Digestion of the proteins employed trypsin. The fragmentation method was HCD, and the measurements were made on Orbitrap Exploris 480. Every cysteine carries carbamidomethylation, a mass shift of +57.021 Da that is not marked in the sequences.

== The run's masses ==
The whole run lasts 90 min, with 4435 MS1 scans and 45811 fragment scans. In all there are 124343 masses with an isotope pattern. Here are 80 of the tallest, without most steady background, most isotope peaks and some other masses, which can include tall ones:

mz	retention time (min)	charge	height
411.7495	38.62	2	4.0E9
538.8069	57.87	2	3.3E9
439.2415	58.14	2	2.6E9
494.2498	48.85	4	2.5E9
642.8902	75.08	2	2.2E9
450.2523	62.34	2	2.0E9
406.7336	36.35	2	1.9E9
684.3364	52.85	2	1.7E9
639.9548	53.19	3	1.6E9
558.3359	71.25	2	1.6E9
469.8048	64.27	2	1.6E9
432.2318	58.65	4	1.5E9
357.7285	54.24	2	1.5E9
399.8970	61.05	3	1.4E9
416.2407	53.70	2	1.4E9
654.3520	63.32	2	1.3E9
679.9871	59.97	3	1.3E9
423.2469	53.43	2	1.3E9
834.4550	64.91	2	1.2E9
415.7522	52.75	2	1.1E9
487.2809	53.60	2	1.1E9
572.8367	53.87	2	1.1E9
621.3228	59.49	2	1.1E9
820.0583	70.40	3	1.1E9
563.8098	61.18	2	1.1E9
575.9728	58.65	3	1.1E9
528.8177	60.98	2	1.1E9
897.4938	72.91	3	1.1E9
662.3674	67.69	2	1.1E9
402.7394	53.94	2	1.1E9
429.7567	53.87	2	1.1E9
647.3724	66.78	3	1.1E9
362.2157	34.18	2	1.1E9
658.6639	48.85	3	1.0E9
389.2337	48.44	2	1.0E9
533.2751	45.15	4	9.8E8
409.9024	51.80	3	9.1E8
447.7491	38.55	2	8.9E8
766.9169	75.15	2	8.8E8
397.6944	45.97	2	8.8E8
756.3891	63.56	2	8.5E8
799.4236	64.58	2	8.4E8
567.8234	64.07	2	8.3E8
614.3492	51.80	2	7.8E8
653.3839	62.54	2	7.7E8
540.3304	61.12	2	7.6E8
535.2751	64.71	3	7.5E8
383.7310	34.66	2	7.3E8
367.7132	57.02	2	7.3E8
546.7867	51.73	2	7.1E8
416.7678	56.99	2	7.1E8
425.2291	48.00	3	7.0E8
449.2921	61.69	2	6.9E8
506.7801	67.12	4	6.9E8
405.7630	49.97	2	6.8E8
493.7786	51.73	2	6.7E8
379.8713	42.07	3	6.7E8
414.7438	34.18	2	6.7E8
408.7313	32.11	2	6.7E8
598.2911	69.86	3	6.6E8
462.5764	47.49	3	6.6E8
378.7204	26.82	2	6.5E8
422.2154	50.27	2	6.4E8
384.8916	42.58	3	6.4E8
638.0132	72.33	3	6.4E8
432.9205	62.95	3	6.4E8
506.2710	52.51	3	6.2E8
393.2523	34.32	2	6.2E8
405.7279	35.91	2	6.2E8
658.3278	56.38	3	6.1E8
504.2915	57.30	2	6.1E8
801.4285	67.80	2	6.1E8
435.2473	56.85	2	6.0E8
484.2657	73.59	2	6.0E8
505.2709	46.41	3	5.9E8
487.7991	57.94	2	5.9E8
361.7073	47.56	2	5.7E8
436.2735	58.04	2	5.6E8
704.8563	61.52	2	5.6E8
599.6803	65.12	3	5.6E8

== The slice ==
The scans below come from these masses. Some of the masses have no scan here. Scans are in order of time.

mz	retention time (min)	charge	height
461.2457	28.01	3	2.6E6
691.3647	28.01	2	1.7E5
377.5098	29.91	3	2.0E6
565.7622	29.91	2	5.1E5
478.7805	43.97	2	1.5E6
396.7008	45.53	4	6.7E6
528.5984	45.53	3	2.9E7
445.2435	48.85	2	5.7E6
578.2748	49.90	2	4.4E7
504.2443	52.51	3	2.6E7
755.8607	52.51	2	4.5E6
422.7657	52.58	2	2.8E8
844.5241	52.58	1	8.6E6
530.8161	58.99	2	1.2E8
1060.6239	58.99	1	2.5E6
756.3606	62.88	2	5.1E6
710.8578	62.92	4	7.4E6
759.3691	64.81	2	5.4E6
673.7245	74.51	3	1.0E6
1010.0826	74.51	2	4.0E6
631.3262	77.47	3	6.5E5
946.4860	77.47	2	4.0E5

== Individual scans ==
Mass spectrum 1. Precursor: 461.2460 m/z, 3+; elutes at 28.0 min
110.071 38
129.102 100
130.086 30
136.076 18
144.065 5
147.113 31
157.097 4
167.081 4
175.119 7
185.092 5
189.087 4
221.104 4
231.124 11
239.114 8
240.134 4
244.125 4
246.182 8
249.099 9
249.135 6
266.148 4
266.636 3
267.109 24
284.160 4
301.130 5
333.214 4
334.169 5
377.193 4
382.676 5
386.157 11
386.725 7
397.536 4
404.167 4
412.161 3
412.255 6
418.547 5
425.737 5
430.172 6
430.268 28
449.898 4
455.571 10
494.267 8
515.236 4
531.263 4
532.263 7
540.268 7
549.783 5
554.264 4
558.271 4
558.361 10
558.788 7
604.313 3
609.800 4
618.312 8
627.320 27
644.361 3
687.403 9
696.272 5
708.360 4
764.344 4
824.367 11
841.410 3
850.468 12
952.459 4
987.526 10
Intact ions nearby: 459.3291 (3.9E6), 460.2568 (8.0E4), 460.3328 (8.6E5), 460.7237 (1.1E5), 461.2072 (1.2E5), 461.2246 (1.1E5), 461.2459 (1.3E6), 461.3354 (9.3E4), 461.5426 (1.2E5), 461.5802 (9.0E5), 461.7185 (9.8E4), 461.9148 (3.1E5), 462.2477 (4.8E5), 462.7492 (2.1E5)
Top candidate: KHEHYEKPSVK, probability 99%
Annotation: {"147.11": "y1", "246.18": "y2", "333.21": "y3", "430.27": "y4", "558.36": "y5", "687.40": "y6", "850.47": "y7", "425.74": "y7^2", "987.53": "y8", "494.27": "y8^2", "558.79": "y9^2", "627.32": "y10^2", "418.55": "y10^3", "532.26": "b4", "266.64": "b4^2", "824.37": "b6", "952.46": "b7", "618.31": "b10^2", "129.10": "y1-H2O", "130.09": "y1-NH3", "412.26": "y4-H2O", "549.78": "y9-H2O^2", "249.14": "b2-NH3", "377.19": "b3-H2O", "515.24": "b4-NH3", "609.80": "b10-NH3^2", "455.57": "precursor-NH3^3", "157.10": "internal PS-CO", "167.08": "internal PS-H2O", "185.09": "internal PS", "239.11": "internal HE-CO", "249.10": "internal HE-H2O", "266.15": "internal PSV-H2O", "267.11": "internal HE", "284.16": "internal PSV", "301.13": "internal HY", "386.16": "internal HEH-H2O", "404.17": "internal HEH", "412.16": "internal EHY-H2O", "430.17": "internal EHY", "558.27": "internal HYEK", "110.07": "H immonium", "136.08": "Y immonium"}

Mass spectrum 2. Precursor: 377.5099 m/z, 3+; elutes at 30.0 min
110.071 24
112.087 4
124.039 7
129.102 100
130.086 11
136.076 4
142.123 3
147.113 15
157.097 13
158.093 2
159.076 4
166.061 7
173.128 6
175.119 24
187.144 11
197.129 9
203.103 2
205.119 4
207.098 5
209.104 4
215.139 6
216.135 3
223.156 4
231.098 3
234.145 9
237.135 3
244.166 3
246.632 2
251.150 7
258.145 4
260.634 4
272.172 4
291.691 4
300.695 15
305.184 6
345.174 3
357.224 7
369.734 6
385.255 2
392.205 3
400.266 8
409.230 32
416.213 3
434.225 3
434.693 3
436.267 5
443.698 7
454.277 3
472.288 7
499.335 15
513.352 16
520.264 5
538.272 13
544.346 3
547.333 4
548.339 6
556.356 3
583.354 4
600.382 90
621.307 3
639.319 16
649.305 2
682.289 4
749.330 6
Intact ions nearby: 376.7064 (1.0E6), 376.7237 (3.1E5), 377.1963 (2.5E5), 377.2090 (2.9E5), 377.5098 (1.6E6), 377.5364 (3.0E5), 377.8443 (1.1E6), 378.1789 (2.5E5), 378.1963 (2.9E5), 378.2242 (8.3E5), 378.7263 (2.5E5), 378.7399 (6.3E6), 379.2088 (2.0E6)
Top candidate: MIHGEEEASK, probability 99%
Annotation: {"147.11": "y1", "234.15": "y2", "305.18": "y3", "434.23": "y4", "749.33": "y7", "443.70": "y8^2", "129.10": "y1-H2O", "130.09": "y1-NH3", "216.14": "y2-H2O", "416.21": "y4-H2O", "209.10": "y4-NH3^2", "434.69": "y8-H2O^2", "110.07": "H immonium"}

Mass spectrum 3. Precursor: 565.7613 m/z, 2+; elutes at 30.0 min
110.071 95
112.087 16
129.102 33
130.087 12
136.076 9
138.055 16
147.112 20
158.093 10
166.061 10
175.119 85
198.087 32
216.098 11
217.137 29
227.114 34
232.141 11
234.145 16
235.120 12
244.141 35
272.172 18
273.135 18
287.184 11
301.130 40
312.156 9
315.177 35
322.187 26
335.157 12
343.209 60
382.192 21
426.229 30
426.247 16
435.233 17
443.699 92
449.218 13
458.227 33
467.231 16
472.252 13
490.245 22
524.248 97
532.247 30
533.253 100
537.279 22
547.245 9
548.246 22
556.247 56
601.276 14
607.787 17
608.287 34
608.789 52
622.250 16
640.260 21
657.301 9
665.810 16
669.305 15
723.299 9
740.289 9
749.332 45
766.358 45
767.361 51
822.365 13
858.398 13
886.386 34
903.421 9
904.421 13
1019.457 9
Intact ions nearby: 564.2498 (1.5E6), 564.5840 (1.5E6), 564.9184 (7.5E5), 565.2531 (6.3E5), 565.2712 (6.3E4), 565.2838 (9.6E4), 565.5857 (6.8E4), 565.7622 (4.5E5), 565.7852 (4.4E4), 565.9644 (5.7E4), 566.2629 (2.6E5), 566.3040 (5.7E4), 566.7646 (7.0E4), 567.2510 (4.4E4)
Same neutral mass as scan 2, at another charge and at about the same time. Recurring here: scan 2's y1, y2, y7 and y8^2.
Top candidate: MIHGEEEASK, probability 90%
Annotation: {"147.11": "y1", "234.15": "y2", "749.33": "y7", "886.39": "y8", "443.70": "y8^2", "382.19": "b3", "129.10": "y1-H2O", "130.09": "y1-NH3", "273.14": "y5-H2O^2", "217.14": "a2", "110.07": "H immonium"}
Apparently also in the isolation window: GSAM(+15.99)NPVDHPHGGGEGR, charge 3, m/z 564.25; its peaks: y1 175.12, b3 216.10, y2 232.14, y6 532.25, y7 669.31, y8 766.36, y9 903.42

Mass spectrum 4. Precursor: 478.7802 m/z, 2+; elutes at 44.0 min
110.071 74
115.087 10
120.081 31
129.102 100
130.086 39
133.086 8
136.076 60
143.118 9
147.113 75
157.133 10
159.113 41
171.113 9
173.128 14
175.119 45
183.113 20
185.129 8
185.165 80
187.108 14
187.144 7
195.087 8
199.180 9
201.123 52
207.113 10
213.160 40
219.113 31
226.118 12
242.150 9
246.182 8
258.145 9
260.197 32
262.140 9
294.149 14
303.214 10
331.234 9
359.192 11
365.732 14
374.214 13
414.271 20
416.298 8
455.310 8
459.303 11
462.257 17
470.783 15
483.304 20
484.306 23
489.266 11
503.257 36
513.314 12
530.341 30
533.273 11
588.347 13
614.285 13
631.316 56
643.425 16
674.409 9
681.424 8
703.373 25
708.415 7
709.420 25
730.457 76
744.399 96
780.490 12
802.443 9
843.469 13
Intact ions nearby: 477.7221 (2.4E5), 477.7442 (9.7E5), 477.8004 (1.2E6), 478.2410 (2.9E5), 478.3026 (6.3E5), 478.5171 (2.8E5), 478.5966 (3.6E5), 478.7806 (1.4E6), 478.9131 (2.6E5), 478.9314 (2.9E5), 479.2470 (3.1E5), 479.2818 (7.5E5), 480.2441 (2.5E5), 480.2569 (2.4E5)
Top candidate: LVIQEAQR, probability 99%
Annotation: {"175.12": "y1", "374.21": "y3", "503.26": "y4", "631.32": "y5", "744.40": "y6", "843.47": "y7", "213.16": "b2", "614.29": "y5-NH3", "185.17": "a2"}

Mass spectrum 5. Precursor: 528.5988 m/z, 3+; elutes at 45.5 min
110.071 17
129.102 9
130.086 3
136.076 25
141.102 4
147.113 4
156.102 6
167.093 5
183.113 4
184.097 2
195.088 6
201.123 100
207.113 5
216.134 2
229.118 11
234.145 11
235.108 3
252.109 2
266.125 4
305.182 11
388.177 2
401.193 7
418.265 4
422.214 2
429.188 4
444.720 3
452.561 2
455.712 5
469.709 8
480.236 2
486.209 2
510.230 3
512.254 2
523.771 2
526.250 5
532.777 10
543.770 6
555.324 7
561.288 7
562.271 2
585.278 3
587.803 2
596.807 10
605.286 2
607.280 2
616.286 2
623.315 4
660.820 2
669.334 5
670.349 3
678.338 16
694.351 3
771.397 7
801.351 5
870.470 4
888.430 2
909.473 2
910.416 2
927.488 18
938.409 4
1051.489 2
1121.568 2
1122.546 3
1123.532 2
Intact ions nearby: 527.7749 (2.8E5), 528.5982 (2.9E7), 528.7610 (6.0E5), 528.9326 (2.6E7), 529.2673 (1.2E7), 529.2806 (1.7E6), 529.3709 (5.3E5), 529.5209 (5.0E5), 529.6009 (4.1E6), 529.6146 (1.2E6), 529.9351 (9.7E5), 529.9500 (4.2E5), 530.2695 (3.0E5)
Top candidate: DIYAGHGVTDHLASK, probability 99%
Annotation: {"147.11": "y1", "234.15": "y2", "305.18": "y3", "418.27": "y4", "555.32": "y5", "670.35": "y6", "771.40": "y7", "870.47": "y8", "927.49": "y9", "532.78": "y10^2", "1121.57": "y11", "561.29": "y11^2", "596.81": "y12^2", "678.34": "y13^2", "452.56": "y13^3", "229.12": "b2", "129.10": "y1-H2O", "130.09": "y1-NH3", "216.13": "y2-H2O", "909.47": "y9-H2O", "523.77": "y10-H2O^2", "587.80": "y12-H2O^2", "669.33": "y13-H2O^2", "201.12": "a2", "167.09": "internal GH-CO", "195.09": "internal GH", "207.11": "internal YA-CO", "235.11": "internal YA", "252.11": "internal GHG", "266.13": "internal AGH", "429.19": "internal YAGH", "110.07": "H immonium", "136.08": "Y immonium"}

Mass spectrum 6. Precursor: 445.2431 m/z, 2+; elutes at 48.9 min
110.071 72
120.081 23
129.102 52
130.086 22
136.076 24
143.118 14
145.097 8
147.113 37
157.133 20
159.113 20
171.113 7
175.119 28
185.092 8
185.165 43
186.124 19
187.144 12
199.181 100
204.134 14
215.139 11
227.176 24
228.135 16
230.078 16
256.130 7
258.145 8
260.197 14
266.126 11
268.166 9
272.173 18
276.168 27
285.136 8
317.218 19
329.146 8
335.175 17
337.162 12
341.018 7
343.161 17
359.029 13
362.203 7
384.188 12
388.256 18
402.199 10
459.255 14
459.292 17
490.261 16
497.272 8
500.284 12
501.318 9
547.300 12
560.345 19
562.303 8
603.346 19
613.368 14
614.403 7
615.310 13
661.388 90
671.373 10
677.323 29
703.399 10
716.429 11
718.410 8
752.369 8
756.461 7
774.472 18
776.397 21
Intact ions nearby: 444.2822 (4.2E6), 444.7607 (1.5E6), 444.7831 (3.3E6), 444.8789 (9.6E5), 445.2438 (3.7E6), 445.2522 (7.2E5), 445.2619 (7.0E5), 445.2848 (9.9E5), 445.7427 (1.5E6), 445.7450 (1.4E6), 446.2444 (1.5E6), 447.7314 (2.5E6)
Top candidate: IVDNLMGK, probability 99%
Annotation: {"147.11": "y1", "204.13": "y2", "335.18": "y3", "562.30": "y5", "677.32": "y6", "776.40": "y7", "129.10": "y1-H2O", "130.09": "y1-NH3", "186.12": "y2-H2O", "185.17": "a2"}
Apparently also in the isolation window: HQAPILLTPSQK, charge 3, m/z 444.93; its peaks: b2 266.13, b3 337.16, y3 362.20, y4 459.26, b5 547.30

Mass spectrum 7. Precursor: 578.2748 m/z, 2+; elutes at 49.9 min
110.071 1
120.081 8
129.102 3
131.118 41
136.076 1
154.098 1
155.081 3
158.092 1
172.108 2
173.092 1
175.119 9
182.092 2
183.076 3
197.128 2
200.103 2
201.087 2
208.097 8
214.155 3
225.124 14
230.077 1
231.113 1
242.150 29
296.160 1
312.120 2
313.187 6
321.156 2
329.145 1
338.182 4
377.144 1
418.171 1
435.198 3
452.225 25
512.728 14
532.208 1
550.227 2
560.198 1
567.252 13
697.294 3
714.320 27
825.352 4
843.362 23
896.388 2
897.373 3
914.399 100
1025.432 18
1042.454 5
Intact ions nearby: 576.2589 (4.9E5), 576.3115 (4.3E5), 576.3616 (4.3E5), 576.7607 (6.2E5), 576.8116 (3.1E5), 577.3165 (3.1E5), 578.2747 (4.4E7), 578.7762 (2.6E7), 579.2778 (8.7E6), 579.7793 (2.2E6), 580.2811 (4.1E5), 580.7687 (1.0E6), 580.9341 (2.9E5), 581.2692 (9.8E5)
Top candidate: LQAEFDNYR, probability 99%
Annotation: {"175.12": "y1", "338.18": "y2", "452.23": "y3", "567.25": "y4", "714.32": "y5", "843.36": "y6", "914.40": "y7", "1042.45": "y8", "242.15": "b2", "313.19": "b3", "158.09": "y1-NH3", "321.16": "y2-NH3", "435.20": "y3-NH3", "550.23": "y4-NH3", "697.29": "y5-NH3", "825.35": "y6-H2O", "896.39": "y7-H2O", "897.37": "y7-NH3", "1025.43": "y8-NH3", "512.73": "y8-H2O^2", "225.12": "b2-NH3", "296.16": "b3-NH3", "214.16": "a2", "172.11": "internal QA-CO", "173.09": "internal AE-CO", "183.08": "internal AE-H2O", "200.10": "internal QA", "201.09": "internal AE", "230.08": "internal DN", "329.15": "internal QAE", "377.14": "internal FDN", "120.08": "F immonium", "136.08": "Y immonium"}

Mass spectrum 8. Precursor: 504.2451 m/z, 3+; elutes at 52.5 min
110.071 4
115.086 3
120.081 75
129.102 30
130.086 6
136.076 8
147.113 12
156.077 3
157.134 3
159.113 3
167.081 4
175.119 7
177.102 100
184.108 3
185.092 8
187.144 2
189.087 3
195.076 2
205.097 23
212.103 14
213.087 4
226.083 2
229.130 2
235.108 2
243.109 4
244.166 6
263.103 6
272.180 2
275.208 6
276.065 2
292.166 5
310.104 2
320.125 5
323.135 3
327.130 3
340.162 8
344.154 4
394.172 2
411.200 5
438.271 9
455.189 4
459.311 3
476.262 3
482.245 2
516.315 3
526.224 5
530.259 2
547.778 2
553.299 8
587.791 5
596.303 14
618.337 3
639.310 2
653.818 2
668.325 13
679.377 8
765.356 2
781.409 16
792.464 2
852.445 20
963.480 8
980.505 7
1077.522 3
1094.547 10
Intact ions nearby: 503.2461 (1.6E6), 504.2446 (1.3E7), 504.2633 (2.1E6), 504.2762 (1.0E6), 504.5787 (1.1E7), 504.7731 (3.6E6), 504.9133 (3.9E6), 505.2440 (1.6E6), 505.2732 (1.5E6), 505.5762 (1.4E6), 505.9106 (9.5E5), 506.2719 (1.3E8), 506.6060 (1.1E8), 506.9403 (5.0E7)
Top candidate: GFDPNQALDDYKK, probability 99%
Annotation: {"147.11": "y1", "275.21": "y2", "438.27": "y3", "553.30": "y4", "668.33": "y5", "781.41": "y6", "852.45": "y7", "980.51": "y8", "1094.55": "y9", "547.78": "y9^2", "596.30": "y10^2", "653.82": "y11^2", "205.10": "b2", "320.13": "b3", "129.10": "y1-H2O", "130.09": "y1-NH3", "963.48": "y8-NH3", "482.25": "y8-NH3^2", "1077.52": "y9-NH3", "587.79": "y10-NH3^2", "177.10": "a2", "184.11": "internal PN-CO", "185.09": "internal DP-CO", "212.10": "internal PN", "213.09": "internal DP", "235.11": "internal FD-CO", "243.11": "internal NQ", "263.10": "internal FD", "292.17": "internal YK", "327.13": "internal DPN", "340.16": "internal PNQ", "411.20": "internal PNQA", "455.19": "internal DPNQ", "639.31": "internal PNQALD", "120.08": "F immonium", "136.08": "Y immonium"}

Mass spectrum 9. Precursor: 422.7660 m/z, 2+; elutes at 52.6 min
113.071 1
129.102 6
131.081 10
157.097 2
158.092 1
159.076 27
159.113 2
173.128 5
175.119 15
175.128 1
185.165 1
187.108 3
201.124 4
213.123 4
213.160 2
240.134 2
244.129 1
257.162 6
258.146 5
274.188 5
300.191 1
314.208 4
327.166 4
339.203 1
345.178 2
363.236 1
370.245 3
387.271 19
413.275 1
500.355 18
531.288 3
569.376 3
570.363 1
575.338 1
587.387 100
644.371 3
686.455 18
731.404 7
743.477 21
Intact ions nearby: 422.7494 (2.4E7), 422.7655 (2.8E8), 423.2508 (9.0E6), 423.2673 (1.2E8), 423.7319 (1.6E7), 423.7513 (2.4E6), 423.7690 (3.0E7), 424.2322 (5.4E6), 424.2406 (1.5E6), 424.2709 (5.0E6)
Top candidate: TGVSIIVR, probability 99%
Annotation: {"175.12": "y1", "274.19": "y2", "387.27": "y3", "500.36": "y4", "587.39": "y5", "686.46": "y6", "743.48": "y7", "159.08": "b2", "258.15": "b3", "345.18": "b4", "158.09": "y1-NH3", "257.16": "y2-NH3", "370.25": "y3-NH3", "569.38": "y5-H2O", "570.36": "y5-NH3", "363.24": "y7-H2O^2", "240.13": "b3-H2O", "327.17": "b4-H2O", "131.08": "a2", "129.10": "internal GV-CO", "157.10": "internal GV", "159.11": "internal VS-CO", "185.17": "internal IV-CO", "187.11": "internal VS", "213.16": "internal IV", "244.13": "internal GVS", "300.19": "internal VSI", "413.28": "internal VSII"}
Apparently also in the isolation window: ISINLER, charge 2, m/z 422.75; its peaks: b2 201.12, b3 314.21, y4 531.29, y5 644.37, y6 731.40

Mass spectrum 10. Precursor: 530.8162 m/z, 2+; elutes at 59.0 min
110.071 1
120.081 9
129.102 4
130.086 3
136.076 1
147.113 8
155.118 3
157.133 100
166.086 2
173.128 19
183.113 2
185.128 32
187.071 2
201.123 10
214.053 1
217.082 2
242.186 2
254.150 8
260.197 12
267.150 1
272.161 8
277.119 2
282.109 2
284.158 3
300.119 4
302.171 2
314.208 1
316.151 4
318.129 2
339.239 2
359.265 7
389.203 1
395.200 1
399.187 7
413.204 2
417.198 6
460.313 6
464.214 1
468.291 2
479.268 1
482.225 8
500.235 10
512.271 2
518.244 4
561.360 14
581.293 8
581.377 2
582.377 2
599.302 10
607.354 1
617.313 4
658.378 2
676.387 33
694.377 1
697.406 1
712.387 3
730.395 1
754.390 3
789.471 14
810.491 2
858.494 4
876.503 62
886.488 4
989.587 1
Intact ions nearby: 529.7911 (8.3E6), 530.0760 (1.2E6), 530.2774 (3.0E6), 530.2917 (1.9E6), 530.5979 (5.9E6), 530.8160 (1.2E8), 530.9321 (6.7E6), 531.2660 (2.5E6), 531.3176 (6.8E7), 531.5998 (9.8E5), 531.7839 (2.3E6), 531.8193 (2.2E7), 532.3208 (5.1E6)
Top candidate: ALSLDTTVLK, probability 99%
Annotation: {"147.11": "y1", "260.20": "y2", "359.27": "y3", "460.31": "y4", "561.36": "y5", "676.39": "y6", "789.47": "y7", "876.50": "y8", "989.59": "y9", "185.13": "b2", "272.16": "b3", "129.10": "y1-H2O", "130.09": "y1-NH3", "242.19": "y2-H2O", "658.38": "y6-H2O", "858.49": "y8-H2O", "254.15": "b3-H2O", "157.13": "a2", "173.13": "internal LS-CO", "183.11": "internal LS-H2O", "201.12": "internal LS", "217.08": "internal DT", "284.16": "internal TTV-H2O", "300.12": "internal DTT-H2O", "302.17": "internal TTV", "314.21": "internal LSL", "316.15": "internal SLD", "318.13": "internal DTT", "417.20": "internal SLDT"}

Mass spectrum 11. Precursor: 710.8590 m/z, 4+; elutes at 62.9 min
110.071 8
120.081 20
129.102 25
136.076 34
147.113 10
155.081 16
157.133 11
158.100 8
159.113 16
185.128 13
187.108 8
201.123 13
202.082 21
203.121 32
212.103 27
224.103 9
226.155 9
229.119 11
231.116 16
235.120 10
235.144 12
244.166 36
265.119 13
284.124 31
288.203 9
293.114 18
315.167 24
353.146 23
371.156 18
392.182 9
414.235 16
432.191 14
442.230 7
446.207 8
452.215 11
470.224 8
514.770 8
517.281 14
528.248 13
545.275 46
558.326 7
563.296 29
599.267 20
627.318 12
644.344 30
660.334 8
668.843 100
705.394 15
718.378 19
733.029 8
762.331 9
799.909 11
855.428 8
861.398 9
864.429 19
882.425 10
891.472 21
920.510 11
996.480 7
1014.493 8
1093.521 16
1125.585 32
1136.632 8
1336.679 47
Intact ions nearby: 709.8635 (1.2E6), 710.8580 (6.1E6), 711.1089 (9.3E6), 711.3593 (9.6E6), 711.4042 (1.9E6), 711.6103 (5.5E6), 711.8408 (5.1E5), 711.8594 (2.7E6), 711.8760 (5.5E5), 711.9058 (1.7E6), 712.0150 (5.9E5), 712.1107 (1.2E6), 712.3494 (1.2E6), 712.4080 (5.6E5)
Top candidate: MVSNIVPGESVEYVPNPHWFGEKPK, probability 99%
Annotation: {"147.11": "y1", "244.17": "y2", "558.33": "y5", "705.39": "y6", "891.47": "y7", "514.77": "y8^2", "1125.59": "y9", "563.30": "y9^2", "1336.68": "y11", "668.84": "y11^2", "718.38": "y12^2", "799.91": "y13^2", "864.43": "y14^2", "733.03": "y19^3", "231.12": "b2", "432.19": "b4", "545.28": "b5", "644.34": "b6", "1014.49": "b10", "129.10": "y1-H2O", "226.16": "y2-H2O", "660.33": "y11-NH3^2", "855.43": "y14-H2O^2", "528.25": "b5-NH3", "627.32": "b6-NH3", "996.48": "b10-H2O", "203.12": "a2", "517.28": "a5", "155.08": "internal PG", "159.11": "internal VS-CO", "187.11": "internal VS", "201.12": "internal VE-CO", "202.08": "internal SN", "212.10": "internal PN", "229.12": "internal VE", "235.12": "internal PH", "265.12": "internal EY-CO", "284.12": "internal PGE", "293.11": "internal EY", "315.17": "internal SNI", "371.16": "internal PGES", "392.18": "internal VEY", "414.24": "internal VSNI", "470.22": "internal PGESV", "599.27": "internal PGESVE", "110.07": "H immonium", "120.08": "F immonium", "136.08": "Y immonium"}

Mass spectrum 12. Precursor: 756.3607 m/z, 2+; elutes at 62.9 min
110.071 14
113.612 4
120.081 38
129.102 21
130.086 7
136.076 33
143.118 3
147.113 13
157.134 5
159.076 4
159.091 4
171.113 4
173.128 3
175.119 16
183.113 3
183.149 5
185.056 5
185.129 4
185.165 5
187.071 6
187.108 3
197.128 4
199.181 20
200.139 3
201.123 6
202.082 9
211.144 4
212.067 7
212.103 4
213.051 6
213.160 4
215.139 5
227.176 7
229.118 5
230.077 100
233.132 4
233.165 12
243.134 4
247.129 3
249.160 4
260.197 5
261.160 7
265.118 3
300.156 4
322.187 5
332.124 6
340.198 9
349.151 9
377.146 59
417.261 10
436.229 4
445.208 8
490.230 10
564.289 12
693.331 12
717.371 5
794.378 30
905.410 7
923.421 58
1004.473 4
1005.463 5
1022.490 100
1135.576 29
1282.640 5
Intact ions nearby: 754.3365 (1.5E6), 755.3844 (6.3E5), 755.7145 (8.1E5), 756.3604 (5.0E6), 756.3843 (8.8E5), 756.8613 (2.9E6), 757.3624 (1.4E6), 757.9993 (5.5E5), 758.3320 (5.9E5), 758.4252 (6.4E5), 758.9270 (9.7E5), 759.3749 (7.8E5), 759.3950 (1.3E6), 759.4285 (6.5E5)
Top candidate: DNFIVETEQNFR, probability 99%
Annotation: {"175.12": "y1", "322.19": "y2", "436.23": "y3", "564.29": "y4", "693.33": "y5", "794.38": "y6", "923.42": "y7", "1022.49": "y8", "1135.58": "y9", "1282.64": "y10", "230.08": "b2", "377.15": "b3", "490.23": "b4", "905.41": "y7-H2O", "1004.47": "y8-H2O", "1005.46": "y8-NH3", "212.07": "b2-H2O", "213.05": "b2-NH3", "202.08": "a2", "349.15": "a3", "185.17": "internal IV-CO", "201.12": "internal VE-CO", "213.16": "internal IV", "229.12": "internal VE", "233.17": "internal FI-CO", "261.16": "internal FI", "120.08": "F immonium"}

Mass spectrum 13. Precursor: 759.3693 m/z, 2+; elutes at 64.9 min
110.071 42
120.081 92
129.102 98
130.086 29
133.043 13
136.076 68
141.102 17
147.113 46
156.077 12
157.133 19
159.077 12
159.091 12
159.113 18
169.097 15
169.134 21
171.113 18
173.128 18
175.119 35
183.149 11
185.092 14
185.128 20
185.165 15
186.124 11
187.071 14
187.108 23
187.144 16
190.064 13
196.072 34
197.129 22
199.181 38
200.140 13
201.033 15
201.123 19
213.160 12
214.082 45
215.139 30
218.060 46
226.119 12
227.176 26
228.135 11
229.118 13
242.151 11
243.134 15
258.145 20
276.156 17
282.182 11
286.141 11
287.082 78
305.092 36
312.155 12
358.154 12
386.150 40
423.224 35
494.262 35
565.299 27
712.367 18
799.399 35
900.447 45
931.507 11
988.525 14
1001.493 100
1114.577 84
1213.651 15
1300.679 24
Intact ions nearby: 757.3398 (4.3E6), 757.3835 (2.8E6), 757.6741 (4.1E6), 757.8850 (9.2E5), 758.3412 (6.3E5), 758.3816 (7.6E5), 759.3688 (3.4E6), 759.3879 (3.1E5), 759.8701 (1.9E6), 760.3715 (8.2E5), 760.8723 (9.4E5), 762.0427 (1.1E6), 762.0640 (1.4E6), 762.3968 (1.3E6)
Top candidate: GCSVLTTSFAAFEK, probability 99%
Annotation: {"147.11": "y1", "276.16": "y2", "423.22": "y3", "494.26": "y4", "565.30": "y5", "712.37": "y6", "799.40": "y7", "900.45": "y8", "1001.49": "y9", "1114.58": "y10", "1213.65": "y11", "1300.68": "y12", "218.06": "b2", "305.09": "b3", "129.10": "y1-H2O", "130.09": "y1-NH3", "258.15": "y2-H2O", "287.08": "b3-H2O", "386.15": "b4-H2O", "190.06": "a2", "159.11": "internal SV-CO", "169.10": "internal SV-H2O", "185.17": "internal VL-CO", "187.11": "internal SV", "187.14": "internal LT-CO", "197.13": "internal LT-H2O", "213.16": "internal VL", "215.14": "internal LT", "120.08": "F immonium", "133.04": "C(cam) immonium"}

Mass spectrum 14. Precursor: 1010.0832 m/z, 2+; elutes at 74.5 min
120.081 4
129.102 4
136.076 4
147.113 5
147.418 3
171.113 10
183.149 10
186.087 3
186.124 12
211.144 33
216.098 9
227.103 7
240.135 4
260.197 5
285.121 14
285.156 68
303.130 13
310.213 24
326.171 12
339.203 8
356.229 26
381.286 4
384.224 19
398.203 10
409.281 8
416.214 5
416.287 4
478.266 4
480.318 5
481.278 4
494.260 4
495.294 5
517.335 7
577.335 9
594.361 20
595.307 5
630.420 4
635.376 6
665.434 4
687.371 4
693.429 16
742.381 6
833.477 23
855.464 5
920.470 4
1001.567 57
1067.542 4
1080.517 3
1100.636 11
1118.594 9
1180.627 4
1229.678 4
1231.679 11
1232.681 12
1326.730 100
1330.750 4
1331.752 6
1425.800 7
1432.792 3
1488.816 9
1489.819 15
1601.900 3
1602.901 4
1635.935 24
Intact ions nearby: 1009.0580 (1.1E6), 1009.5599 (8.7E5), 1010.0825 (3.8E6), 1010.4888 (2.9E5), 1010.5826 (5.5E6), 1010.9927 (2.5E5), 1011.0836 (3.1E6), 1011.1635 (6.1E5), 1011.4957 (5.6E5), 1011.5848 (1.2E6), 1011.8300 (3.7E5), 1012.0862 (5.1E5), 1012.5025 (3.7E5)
Top candidate: VANVPLVPEVPAPSELFLK, probability 99%
Annotation: {"147.11": "y1", "260.20": "y2", "833.48": "y7", "1001.57": "y9", "1100.64": "y10", "1229.68": "y11", "1326.73": "y12", "1425.80": "y13", "1635.94": "y15", "171.11": "b2", "285.16": "b3", "384.22": "b4", "481.28": "b5", "594.36": "b6", "693.43": "b7", "129.10": "y1-H2O", "577.34": "b6-NH3", "356.23": "a4", "665.43": "a7", "183.15": "internal PL-CO", "186.09": "internal AN", "211.14": "internal PL", "227.10": "internal PE", "310.21": "internal VPL", "326.17": "internal VPE", "409.28": "internal VPLV", "494.26": "internal PEVPA", "595.31": "internal PAPSEL", "635.38": "internal PLVPEV", "687.37": "internal PSELFL", "120.08": "F immonium"}

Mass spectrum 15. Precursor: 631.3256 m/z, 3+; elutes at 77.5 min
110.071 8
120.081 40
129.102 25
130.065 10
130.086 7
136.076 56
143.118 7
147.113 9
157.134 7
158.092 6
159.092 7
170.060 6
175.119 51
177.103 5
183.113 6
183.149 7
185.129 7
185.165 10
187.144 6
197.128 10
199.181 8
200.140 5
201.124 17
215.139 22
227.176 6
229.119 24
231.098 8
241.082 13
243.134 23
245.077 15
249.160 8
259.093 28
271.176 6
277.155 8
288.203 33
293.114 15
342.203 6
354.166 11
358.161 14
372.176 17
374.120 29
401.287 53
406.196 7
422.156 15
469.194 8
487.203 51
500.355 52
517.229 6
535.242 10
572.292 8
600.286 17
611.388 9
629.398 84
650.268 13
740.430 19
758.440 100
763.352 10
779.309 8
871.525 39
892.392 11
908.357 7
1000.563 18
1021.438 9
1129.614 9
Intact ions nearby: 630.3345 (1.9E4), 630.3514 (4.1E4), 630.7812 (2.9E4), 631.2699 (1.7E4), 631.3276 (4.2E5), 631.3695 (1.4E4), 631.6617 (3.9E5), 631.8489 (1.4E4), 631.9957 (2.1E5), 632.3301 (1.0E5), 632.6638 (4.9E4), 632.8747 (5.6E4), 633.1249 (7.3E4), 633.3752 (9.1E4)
Top candidate: IDEELYEELEEVLIR, probability 99%
Annotation: {"175.12": "y1", "288.20": "y2", "401.29": "y3", "500.36": "y4", "629.40": "y5", "758.44": "y6", "871.53": "y7", "1000.56": "y8", "1129.61": "y9", "229.12": "b2", "358.16": "b3", "487.20": "b4", "600.29": "b5", "763.35": "b6", "892.39": "b7", "1021.44": "b8", "158.09": "y1-NH3", "271.18": "y2-NH3", "611.39": "y5-H2O", "740.43": "y6-H2O", "469.19": "b4-H2O", "201.12": "a2", "572.29": "a5", "199.18": "internal LI-CO", "215.14": "internal EL-CO", "227.18": "internal LI", "231.10": "internal EE-CO", "241.08": "internal EE-H2O", "243.13": "internal EL", "245.08": "internal DE", "249.16": "internal LY-CO", "259.09": "internal EE", "277.16": "internal LY", "293.11": "internal YE", "342.20": "internal EVL", "354.17": "internal EEL-H2O", "372.18": "internal EEL", "374.12": "internal DEE", "406.20": "internal ELY", "422.16": "internal YEE", "535.24": "internal EELY", "136.08": "Y immonium"}

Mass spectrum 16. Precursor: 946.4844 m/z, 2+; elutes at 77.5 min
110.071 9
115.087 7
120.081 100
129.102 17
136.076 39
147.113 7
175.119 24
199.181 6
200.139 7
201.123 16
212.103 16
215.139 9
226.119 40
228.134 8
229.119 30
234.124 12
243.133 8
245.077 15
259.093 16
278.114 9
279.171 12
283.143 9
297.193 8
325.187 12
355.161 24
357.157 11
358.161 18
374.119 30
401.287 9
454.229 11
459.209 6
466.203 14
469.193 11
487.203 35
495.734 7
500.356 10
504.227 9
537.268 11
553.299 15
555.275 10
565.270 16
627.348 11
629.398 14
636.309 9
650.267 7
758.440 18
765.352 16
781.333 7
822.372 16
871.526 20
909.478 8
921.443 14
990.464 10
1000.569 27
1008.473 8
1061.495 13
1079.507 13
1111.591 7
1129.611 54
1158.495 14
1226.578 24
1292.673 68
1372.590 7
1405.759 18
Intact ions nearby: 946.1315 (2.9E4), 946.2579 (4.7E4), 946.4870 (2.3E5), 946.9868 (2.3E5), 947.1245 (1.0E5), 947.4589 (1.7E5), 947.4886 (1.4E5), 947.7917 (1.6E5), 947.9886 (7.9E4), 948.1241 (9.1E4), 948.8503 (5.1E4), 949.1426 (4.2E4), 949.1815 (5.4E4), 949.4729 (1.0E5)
Same neutral mass as scan 15, in a different charge state and at about the same time. The peaks in common include that scan's y1, y3, y4, y5, y6, y7, y8 and y9.
Top candidate: IDEELYEELEEVLIR, probability 99%
Annotation: {"175.12": "y1", "401.29": "y3", "500.36": "y4", "629.40": "y5", "758.44": "y6", "871.53": "y7", "1000.57": "y8", "1129.61": "y9", "1292.67": "y10", "1405.76": "y11", "229.12": "b2", "358.16": "b3", "487.20": "b4", "1111.59": "y9-H2O", "469.19": "b4-H2O", "201.12": "a2", "459.21": "a4", "374.12": "internal DEE", "136.08": "Y immonium"}

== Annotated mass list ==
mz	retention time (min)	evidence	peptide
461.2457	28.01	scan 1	KHEHYEKPSVK
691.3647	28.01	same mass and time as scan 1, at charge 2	KHEHYEKPSVK
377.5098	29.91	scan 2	MIHGEEEASK
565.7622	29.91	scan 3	MIHGEEEASK
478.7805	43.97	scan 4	LVIQEAQR
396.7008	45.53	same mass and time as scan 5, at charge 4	DIYAGHGVTDHLASK
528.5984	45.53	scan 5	DIYAGHGVTDHLASK
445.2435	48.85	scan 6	IVDNLMGK
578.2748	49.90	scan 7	LQAEFDNYR
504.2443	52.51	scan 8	GFDPNQALDDYKK
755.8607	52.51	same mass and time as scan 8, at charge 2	GFDPNQALDDYKK
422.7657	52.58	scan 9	TGVSIIVR
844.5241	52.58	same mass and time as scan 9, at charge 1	TGVSIIVR
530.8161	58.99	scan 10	ALSLDTTVLK
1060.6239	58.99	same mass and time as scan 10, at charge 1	ALSLDTTVLK
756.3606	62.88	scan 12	DNFIVETEQNFR
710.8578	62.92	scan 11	MVSNIVPGESVEYVPNPHWFGEKPK
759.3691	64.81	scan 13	GCSVLTTSFAAFEK
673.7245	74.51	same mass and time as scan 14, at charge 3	VANVPLVPEVPAPSELFLK
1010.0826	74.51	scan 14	VANVPLVPEVPAPSELFLK
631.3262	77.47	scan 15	IDEELYEELEEVLIR
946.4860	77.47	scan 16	IDEELYEELEEVLIR